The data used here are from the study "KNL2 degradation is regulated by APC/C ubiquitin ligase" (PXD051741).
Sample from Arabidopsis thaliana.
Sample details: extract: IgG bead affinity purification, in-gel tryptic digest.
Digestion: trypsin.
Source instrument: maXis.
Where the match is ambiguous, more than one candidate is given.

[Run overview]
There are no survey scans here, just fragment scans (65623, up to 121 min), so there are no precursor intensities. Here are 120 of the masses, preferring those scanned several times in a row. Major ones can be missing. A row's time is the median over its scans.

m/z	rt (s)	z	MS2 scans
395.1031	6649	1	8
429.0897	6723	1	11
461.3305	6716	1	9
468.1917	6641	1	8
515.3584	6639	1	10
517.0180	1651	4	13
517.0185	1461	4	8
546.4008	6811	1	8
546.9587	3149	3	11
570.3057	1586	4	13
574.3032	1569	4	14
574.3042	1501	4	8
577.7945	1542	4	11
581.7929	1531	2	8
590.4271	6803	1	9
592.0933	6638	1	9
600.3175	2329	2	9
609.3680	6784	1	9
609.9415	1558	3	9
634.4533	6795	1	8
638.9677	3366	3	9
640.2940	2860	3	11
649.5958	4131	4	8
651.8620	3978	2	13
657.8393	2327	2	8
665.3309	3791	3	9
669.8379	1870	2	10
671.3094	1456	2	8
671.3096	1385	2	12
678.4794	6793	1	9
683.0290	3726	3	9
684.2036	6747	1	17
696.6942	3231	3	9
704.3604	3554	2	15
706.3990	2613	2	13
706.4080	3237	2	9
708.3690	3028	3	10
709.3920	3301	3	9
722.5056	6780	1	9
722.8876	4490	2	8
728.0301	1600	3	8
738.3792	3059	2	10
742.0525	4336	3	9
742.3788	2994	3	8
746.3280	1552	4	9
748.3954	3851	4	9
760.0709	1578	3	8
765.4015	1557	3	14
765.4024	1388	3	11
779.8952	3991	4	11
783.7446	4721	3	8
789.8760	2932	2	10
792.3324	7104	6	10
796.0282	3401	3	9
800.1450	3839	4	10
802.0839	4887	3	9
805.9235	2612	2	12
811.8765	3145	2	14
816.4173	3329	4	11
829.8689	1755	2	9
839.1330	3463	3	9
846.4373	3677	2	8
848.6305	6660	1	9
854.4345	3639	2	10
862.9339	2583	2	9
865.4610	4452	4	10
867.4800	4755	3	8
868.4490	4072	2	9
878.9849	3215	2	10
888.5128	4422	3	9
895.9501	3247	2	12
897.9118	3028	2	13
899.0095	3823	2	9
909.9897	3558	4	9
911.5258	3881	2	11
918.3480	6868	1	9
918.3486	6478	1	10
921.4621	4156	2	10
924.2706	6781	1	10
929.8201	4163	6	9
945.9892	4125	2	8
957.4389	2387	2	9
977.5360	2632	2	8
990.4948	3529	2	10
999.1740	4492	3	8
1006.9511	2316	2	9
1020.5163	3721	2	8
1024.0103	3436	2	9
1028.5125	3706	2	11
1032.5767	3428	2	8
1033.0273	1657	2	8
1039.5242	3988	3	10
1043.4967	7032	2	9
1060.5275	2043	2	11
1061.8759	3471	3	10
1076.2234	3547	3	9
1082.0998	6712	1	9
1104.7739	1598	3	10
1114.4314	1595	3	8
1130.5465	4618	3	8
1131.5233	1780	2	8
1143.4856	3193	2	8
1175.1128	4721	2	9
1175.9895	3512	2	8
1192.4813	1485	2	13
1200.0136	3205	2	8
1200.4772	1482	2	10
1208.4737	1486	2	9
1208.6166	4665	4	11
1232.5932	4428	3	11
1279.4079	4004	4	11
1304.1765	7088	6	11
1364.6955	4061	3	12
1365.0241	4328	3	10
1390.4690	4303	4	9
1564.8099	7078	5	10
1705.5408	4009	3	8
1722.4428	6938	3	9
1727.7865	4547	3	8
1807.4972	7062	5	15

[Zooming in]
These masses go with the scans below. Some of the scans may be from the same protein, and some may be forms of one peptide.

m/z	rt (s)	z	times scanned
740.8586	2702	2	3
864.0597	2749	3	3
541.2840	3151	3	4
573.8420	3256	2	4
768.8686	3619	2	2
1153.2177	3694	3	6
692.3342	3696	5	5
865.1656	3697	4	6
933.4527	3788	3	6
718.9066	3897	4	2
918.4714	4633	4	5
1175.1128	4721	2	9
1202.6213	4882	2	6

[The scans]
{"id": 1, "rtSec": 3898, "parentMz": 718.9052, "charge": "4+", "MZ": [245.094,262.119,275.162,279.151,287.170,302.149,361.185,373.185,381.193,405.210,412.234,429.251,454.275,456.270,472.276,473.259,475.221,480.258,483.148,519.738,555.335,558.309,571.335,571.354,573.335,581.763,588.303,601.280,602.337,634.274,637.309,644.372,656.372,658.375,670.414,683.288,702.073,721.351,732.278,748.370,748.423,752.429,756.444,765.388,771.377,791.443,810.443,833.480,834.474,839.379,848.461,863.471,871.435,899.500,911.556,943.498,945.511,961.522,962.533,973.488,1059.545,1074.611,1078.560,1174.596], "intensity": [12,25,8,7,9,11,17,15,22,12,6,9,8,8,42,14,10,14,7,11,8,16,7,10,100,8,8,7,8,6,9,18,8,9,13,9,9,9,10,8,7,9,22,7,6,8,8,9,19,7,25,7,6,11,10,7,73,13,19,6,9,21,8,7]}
Likeliest peptide: KLAVN(deam)LIPFPRLHFFMVGFAPLTSR (confidence 0.60)
Protein: Tubulin beta-4 chain (TUBB4, P24636) (or a close relative), if the peptide is right
What each peak is:
  573.335 y5
  848.461 y8
  644.372 y6
  373.185 GFAP internal
  429.251 FAPL internal
  287.170 y5 2+
  791.443 y7
  1078.560 y10
  748.423 PFPRLH internal

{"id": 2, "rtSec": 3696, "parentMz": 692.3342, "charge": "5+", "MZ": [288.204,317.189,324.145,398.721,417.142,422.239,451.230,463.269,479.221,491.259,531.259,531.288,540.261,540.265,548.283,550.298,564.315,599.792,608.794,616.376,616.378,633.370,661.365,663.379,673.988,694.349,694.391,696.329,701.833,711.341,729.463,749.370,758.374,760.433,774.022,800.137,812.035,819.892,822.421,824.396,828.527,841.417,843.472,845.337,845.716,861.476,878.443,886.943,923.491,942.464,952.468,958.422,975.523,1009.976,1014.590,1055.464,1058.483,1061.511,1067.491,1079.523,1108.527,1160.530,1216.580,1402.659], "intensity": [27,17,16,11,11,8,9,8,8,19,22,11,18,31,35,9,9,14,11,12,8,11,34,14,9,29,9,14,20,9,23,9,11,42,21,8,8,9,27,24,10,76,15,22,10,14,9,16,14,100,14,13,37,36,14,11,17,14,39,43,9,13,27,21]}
Likeliest peptide: YPIEHGIVNNWDDMEKIWHHTFYNELR selected as M+1 (confidence 0.95)
Protein: Actin-12 (ACT12, P53497) (or a close relative)
What each peak is:
  942.464 y7
  841.417 y6
  1079.523 y8
  1067.491 y16 2+
  1009.976 y15 2+
  540.265 y8 2+
  694.349 y5
  1216.580 y9
  822.421 y12 2+
  288.204 y2
  824.396 y6-NH3
  531.259 y8-H2O 2+
  774.022 y17 3+
  1402.659 y10
  701.833 y10 2+
  1058.483 y16-H2O 2+
  886.943 y13 2+
  324.145 WH internal
  1061.511 y8-H2O
  952.468 y14 2+
  599.792 y9-H2O 2+
  1160.530 y17 2+
  758.374 y11 2+
  608.794 y9 2+
  531.288 y4
  749.370 y11-H2O 2+
  812.035 y18 3+

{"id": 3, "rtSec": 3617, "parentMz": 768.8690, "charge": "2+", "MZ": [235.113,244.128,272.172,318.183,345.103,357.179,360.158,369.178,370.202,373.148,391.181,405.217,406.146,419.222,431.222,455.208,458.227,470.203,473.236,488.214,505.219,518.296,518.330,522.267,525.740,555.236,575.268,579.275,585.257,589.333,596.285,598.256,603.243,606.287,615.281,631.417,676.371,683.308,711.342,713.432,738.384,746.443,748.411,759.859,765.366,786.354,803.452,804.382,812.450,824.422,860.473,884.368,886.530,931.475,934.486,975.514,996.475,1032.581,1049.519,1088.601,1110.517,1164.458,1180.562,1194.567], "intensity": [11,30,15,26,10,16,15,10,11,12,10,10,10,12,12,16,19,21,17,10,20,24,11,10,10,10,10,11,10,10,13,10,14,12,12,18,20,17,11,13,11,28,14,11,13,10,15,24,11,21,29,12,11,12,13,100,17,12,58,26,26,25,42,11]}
Likeliest peptide: (ac)-MSGGLDMSLDDIIK (confidence 0.90)
Protein: THO complex subunit 4B (ALY2, Q8L719)
What each peak is:
  1049.519 y9
  1164.458 b11
  470.203 b5-H2O
  803.452 y7
  603.243 b6
  934.486 y8
  759.859 p-H2O 2+
  488.214 b5

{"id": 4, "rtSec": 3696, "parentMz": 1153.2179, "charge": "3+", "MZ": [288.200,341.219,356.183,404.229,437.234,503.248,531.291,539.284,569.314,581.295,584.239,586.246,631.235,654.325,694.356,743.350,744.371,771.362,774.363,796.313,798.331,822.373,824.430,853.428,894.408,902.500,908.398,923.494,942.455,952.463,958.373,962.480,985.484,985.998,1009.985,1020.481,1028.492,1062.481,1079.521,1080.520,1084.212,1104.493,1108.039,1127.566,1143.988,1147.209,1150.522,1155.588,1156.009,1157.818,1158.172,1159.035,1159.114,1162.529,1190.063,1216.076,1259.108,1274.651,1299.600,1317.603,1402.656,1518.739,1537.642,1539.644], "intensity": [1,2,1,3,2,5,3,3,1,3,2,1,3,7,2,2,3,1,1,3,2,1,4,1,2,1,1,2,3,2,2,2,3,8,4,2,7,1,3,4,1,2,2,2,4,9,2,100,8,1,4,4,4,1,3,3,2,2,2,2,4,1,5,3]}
Likeliest peptide: YPIEHGIVNNWDDMEKIWHHTFYNELR selected as M+1 (confidence 0.85)
Protein: Actin-12 (ACT12, P53497) (or a close relative)
What each peak is:
  1147.209 p-NH3 3+
  503.248 b4
  1080.520 y8 M+1
  1009.985 y15 2+
  1402.656 y10
  1079.521 y8
  531.291 y4
  942.455 y7
  952.463 y14 2+
  1299.600 b21-H2O 2+
  694.356 y5
  288.200 y2
  1062.481 y8-NH3

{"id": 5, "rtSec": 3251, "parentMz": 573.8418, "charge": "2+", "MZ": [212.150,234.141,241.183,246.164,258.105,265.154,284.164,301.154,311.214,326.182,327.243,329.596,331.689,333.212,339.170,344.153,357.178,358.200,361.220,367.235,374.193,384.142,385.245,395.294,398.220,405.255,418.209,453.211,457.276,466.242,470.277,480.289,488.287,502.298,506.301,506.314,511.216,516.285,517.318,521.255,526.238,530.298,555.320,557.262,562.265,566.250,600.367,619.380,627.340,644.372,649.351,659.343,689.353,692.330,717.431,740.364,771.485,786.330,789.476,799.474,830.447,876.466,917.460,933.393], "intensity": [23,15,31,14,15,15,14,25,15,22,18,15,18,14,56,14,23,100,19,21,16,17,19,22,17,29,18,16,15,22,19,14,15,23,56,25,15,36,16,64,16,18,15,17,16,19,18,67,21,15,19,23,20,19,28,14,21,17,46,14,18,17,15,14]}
Likeliest peptide: GILTLKYPIE (confidence 0.45)
Protein: Actin-12 (ACT12, P53497) (or a close relative), if the peptide is right
What each peak is:
  358.200 y3
  521.255 y4
  789.476 b7
  367.235 b4-H2O
  771.485 b7-H2O
  649.351 y5
  385.245 b4

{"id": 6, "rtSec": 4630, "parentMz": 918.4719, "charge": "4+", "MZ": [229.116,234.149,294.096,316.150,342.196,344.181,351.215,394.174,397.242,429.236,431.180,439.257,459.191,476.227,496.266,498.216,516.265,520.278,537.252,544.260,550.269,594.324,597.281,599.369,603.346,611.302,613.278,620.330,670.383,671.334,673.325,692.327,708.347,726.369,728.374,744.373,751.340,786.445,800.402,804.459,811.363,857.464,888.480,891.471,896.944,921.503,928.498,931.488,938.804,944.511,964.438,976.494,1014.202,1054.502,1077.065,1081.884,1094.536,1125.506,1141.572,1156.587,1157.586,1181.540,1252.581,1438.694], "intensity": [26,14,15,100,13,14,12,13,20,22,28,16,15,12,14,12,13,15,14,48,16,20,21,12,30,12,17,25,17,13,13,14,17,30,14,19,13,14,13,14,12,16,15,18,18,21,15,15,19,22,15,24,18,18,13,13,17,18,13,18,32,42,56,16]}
Likeliest peptide: SLDLDSIIAEVKAQYEDIAQKSKAEAESLYQSK (confidence 0.90)
Protein: Keratin, type II cytoskeletal 1 (KRT1, P04264, Homo sapiens) (or a close relative), a common contaminant
What each peak is:
  316.150 b3
  544.260 b5
  1157.586 y31 3+
  726.369 b7-H2O
  620.330 y5-H2O
  976.494 y26 3+
  429.236 b4
  594.324 y16 3+
  744.373 b7
  938.804 y25 3+
  1156.587 b11
  1014.202 y27 3+
  1054.502 y9
  613.278 b6-H2O
  708.347 y6-NH3
  1094.536 y19 2+
  857.464 b8
  928.498 b9
  234.149 y2
  516.265 a5

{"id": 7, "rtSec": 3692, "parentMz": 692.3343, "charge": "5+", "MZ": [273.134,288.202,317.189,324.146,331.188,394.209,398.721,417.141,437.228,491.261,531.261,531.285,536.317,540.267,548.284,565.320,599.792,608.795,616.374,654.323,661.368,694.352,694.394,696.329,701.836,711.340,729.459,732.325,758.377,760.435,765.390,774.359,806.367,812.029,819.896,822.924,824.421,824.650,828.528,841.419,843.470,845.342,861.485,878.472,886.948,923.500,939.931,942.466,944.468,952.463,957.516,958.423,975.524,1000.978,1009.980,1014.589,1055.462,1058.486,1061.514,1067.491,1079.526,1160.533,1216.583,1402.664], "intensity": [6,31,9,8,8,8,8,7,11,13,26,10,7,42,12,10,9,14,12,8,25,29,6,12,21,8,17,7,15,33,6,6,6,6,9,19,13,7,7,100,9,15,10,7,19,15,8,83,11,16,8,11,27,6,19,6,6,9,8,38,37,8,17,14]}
Likeliest peptide: YPIEHGIVNNWDDMEKIWHHTFYNELR selected as M+1 (confidence 0.95)
Protein: Actin-12 (ACT12, P53497) (or a close relative)
What each peak is:
  841.419 y6
  942.466 y7
  540.267 y8 2+
  1067.491 y16 2+
  1079.526 y8
  288.202 y2
  694.352 y5
  531.261 y8-H2O 2+
  701.836 y10 2+
  1009.980 y15 2+
  886.948 y13 2+
  1216.583 y9
  952.463 y14 2+
  758.377 y11 2+
  1402.664 y10
  608.795 y9 2+
  437.228 IWH internal
  531.285 y4
  565.320 KIWH internal
  1058.486 y16-H2O 2+
  599.792 y9-H2O 2+
  324.146 WH internal
  1061.514 y8-H2O
  1160.533 y17 2+
  417.141 WDD internal
  1000.978 y15-H2O 2+

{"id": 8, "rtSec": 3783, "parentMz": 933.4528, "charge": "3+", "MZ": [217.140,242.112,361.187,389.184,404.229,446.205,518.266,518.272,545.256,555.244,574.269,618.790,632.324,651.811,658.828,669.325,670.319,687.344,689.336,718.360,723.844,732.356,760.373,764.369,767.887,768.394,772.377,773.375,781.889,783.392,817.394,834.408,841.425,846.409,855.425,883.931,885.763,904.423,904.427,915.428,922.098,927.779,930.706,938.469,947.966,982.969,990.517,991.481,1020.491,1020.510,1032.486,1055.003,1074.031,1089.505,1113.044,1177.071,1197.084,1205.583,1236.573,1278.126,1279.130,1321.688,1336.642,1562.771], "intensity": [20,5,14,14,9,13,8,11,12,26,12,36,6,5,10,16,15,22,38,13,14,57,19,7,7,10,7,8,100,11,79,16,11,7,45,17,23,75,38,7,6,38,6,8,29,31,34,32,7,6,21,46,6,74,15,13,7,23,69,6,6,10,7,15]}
Likeliest peptide: SGPFGQIFRPDNFVFGQSGAGNNWAK (confidence 0.99)
Protein: Tubulin beta-4 chain (TUBB4, P24636) (or a close relative)
What each peak is:
  781.889 b14 2+
  817.394 y8
  1089.505 y11
  1236.573 y12
  732.356 b13 2+
  855.425 b15 2+
  927.779 p-NH3 3+
  904.427 y9
  689.336 y6
  618.790 y12 2+
  990.517 b9
  991.481 b18 2+
  982.969 y18 2+
  947.966 b17 2+
  1205.583 y22 2+
  687.344 b7
  1032.486 y10
  760.373 y7
  883.931 b16 2+
  834.408 b8
  1562.771 b14
  1113.044 y20 2+
  670.319 b7-NH3
  723.844 b13-NH3 2+
  389.184 b4
  361.187 a4
  1177.071 y21 2+
  446.205 b5
  545.256 y11 2+
  518.272 y4
  658.828 b12 2+
  404.229 y3
  773.375 b14-NH3 2+
  1197.084 y22-NH3 2+
  1279.130 y23 2+
  242.112 b3

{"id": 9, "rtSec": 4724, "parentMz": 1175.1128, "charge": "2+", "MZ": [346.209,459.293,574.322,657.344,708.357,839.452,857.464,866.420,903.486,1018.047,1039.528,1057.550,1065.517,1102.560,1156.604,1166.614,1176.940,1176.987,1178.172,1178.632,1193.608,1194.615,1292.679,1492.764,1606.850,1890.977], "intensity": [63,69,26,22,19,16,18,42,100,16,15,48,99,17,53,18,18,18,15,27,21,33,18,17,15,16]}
Likeliest peptide: SLDLDSIIAEVKAQYEDIAQK (confidence 0.90)
Protein: Keratin, type II cytoskeletal 1 (KRT1, P04264, Homo sapiens) (or a close relative), a common contaminant
What each peak is:
  903.486 y16 2+
  1065.517 y9
  459.293 y4
  346.209 y3
  1156.604 b11
  1057.550 b10
  866.420 y7
  574.322 y5
  1193.608 y10
  1166.614 p-NH3 2+
  1292.679 y11
  857.464 b8
  1492.764 y13
  839.452 b8-H2O
  1039.528 b10-H2O

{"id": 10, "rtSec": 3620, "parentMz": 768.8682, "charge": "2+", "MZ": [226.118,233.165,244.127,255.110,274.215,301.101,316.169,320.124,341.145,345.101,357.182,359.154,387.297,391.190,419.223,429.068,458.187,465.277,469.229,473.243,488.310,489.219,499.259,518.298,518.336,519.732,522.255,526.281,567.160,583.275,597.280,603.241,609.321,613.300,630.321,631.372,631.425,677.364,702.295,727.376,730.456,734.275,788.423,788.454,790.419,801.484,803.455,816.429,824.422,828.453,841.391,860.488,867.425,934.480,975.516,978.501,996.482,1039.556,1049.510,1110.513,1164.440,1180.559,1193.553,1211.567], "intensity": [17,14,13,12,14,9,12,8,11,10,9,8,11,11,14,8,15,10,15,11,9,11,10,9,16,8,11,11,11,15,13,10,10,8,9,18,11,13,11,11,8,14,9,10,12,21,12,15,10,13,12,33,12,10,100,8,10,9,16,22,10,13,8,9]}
The same precursor as scan 3 and at about the same time. The peaks in common include that scan's b6, b11, y7, y8 and y9.
Likeliest peptide: (ac)-MSGGLDMSLDDIIK (confidence 0.90)
Protein: THO complex subunit 4B (ALY2, Q8L719)
What each peak is:
  1049.510 y9
  734.275 b7
  803.455 y7
  603.241 b6
  1164.440 b11
  934.480 y8
  488.310 y4
  630.321 y12-NH3 2+

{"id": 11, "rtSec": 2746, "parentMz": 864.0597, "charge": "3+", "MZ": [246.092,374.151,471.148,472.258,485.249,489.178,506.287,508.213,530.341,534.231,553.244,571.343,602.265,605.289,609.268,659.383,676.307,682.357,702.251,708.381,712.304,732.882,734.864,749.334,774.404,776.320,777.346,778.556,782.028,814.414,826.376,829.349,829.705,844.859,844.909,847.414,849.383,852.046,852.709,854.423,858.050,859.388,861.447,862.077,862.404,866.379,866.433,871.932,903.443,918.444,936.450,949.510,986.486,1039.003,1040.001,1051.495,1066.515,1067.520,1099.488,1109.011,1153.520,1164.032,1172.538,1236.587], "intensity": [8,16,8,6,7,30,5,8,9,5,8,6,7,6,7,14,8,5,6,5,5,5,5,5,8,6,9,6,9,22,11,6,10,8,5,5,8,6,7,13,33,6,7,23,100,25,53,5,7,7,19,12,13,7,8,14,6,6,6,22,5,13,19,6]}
Likeliest peptide: NMQDMVEDYRNKYEDEINKR (confidence 0.99)
Protein: Keratin, type II cytoskeletal 1 (KRT1, P04264, Homo sapiens) (or a close relative), a common contaminant
What each peak is:
  858.050 p-H2O 3+
  489.178 b4
  814.414 y12 2+
  1109.011 y17 2+
  936.450 y14 2+
  374.151 b3
  659.383 y5
  1051.495 y16 2+
  1164.032 y18-H2O 2+
  530.341 y4
  246.092 b2
  774.404 y6
  903.443 y7
  702.251 b6-NH3
  1067.520 y8 M+1
  1066.515 y8
  732.882 y11 2+
  871.932 y13 2+

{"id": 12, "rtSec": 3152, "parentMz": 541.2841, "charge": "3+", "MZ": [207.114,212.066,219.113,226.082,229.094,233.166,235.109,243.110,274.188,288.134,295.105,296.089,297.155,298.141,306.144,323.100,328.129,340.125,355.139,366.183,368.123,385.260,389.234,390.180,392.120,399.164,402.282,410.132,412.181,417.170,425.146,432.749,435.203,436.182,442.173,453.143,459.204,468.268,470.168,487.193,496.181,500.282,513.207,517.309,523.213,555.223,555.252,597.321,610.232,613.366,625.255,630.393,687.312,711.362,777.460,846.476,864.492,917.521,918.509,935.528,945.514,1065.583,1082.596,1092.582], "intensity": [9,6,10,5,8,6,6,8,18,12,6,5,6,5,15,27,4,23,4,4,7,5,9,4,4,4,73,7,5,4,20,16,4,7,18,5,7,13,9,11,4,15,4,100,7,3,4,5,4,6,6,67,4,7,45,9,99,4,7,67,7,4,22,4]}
Likeliest peptide: SLNNQ(-nh3)FASFIDKVR (confidence 0.70)
Protein: Keratin, type II cytoskeletal 1 (KRT1, P04264, Homo sapiens) (or a close relative), a common contaminant, if the peptide is right
What each peak is:
  517.309 y4
  864.492 y7
  402.282 y3
  630.393 y5
  935.528 y8
  777.460 y6
  340.125 NNQ(-nh3) internal
  1082.596 y9
  274.188 y2
  432.749 y7 2+
  306.144 FAS internal
  500.282 y4-NH3
  468.268 y8 2+
  288.134 FAS-H2O internal
  487.193 NNQ(-nh3)F internal
  219.113 FA internal
  846.476 y7-H2O
  207.114 SF-CO internal
  389.234 y6 2+
  229.094 NN internal
  523.213 b5-NH3
  918.509 y8-NH3
  711.362 y12 2+
  297.155 b3-H2O
  235.109 SF internal
  613.366 y5-NH3
  226.082 NQ(-nh3) internal
  597.321 y10 2+
  412.181 b4-NH3
  298.141 b3-NH3
  687.312 b6
  917.521 y8-H2O

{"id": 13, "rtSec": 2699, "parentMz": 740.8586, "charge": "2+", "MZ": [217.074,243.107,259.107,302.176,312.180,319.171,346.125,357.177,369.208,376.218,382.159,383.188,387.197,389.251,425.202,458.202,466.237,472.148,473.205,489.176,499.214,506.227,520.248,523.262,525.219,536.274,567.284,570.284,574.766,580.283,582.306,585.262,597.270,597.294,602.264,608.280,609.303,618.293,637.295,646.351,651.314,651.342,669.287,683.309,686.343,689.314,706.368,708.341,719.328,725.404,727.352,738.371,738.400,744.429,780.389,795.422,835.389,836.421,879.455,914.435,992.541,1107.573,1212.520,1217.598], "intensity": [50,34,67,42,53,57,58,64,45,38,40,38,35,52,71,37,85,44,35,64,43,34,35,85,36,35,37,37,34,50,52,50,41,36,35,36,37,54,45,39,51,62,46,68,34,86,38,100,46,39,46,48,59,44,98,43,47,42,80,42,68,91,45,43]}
Likeliest peptide: NMQDLVEDFKNK (confidence 0.98)
Protein: Keratin, type II cytoskeletal 5 (KRT5, P13647, Homo sapiens) (or a close relative), a common contaminant
What each peak is:
  780.389 y6
  1107.573 y9
  879.455 y7
  992.541 y8
  683.309 b6-H2O
  357.177 QDL internal
  489.176 b4
  651.342 y5
  389.251 y3
  472.148 b4-NH3
  609.303 y10-H2O 2+
  602.264 b5

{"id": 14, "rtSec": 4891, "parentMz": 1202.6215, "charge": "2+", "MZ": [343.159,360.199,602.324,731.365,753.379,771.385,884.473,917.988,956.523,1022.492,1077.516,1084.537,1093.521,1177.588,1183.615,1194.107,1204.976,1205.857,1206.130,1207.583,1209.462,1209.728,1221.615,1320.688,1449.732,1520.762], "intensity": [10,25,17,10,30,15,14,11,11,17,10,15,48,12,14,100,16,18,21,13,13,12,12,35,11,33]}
Likeliest peptide: NLDLDSIIAEVKAQYEEIANR (confidence 0.99)
Protein: Keratin, type II cytoskeletal 5 (KRT5, P13647, Homo sapiens) (or a close relative), a common contaminant
What each peak is:
  1194.107 p-NH3 2+
  1093.521 y9
  1320.688 y11
  1520.762 y13
  753.379 b7-H2O
  360.199 y3
  602.324 y5
  1022.492 y8
  771.385 b7
  1084.537 b10
  884.473 b8
  1183.615 b11
  1221.615 y10
  1449.732 y12
  343.159 b3
  731.365 y6

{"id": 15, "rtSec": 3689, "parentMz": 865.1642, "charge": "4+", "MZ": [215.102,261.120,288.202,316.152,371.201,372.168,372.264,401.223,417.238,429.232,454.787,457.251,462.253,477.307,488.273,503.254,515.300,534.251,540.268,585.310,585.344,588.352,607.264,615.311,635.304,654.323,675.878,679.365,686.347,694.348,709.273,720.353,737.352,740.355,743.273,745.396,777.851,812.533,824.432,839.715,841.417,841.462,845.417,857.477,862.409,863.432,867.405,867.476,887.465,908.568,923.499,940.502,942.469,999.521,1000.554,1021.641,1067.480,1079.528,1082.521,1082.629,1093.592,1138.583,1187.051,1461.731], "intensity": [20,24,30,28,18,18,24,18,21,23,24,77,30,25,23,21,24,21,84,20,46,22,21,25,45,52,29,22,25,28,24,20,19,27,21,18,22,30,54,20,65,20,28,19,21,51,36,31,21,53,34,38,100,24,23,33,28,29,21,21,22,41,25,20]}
Likeliest peptide: YPIEHGIVNNWDDMEKIWHHTFYNELR selected as M+1 (confidence 0.85)
Protein: Actin-12 (ACT12, P53497) (or a close relative)
What each peak is:
  942.469 y7
  540.268 y8 2+
  841.417 y6
  635.304 y14 3+
  288.202 y2
  1079.528 y8
  1067.480 y16 2+
  694.348 y5
  261.120 b2
  503.254 b4
  417.238 y3

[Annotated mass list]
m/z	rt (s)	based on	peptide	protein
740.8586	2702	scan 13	NMQDLVEDFKNK	KRT5 of Homo sapiens (or a close relative), a contaminant
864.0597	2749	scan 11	NMQDMVEDYRNKYEDEINKR	KRT1 of Homo sapiens (or a close relative), a contaminant
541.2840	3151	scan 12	SLNNQ(-nh3)FASFIDKVR (uncertain)	KRT1 of Homo sapiens (or a close relative), a contaminant, if the peptide is right
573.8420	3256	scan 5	GILTLKYPIE (only a guess)	ACT12 (or a close relative), if the peptide is right
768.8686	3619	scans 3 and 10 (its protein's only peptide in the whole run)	(ac)-MSGGLDMSLDDIIK	ALY2 (rests on one peptide)
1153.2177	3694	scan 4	YPIEHGIVNNWDDMEKIWHHTFYNELR selected as M+1	ACT12 (or a close relative)
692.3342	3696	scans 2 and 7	YPIEHGIVNNWDDMEKIWHHTFYNELR selected as M+1	ACT12 (or a close relative)
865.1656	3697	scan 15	YPIEHGIVNNWDDMEKIWHHTFYNELR selected as M+1	ACT12 (or a close relative)
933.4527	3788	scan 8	SGPFGQIFRPDNFVFGQSGAGNNWAK	TUBB4 (or a close relative)
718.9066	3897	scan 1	KLAVN(deam)LIPFPRLHFFMVGFAPLTSR (uncertain)	TUBB4 (or a close relative), if the peptide is right
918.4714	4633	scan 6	SLDLDSIIAEVKAQYEDIAQKSKAEAESLYQSK	KRT1 of Homo sapiens (or a close relative), a contaminant
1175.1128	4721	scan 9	SLDLDSIIAEVKAQYEDIAQK	KRT1 of Homo sapiens (or a close relative), a contaminant
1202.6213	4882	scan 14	NLDLDSIIAEVKAQYEEIANR	KRT5 of Homo sapiens (or a close relative), a contaminant

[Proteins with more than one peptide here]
- Scans 6, 9 and 11: 3 peptides of Keratin, type II cytoskeletal 1 (KRT1, P04264, Homo sapiens), a common contaminant. These scans cover residues 258-277 and 344-376 of its 644 residues. Scan 12 may belong here too.
- Scans 13 and 14: 2 peptides of Keratin, type II cytoskeletal 5 (KRT5, P13647, Homo sapiens), a common contaminant. These scans cover residues 246-257 and 332-352 of its 590 residues.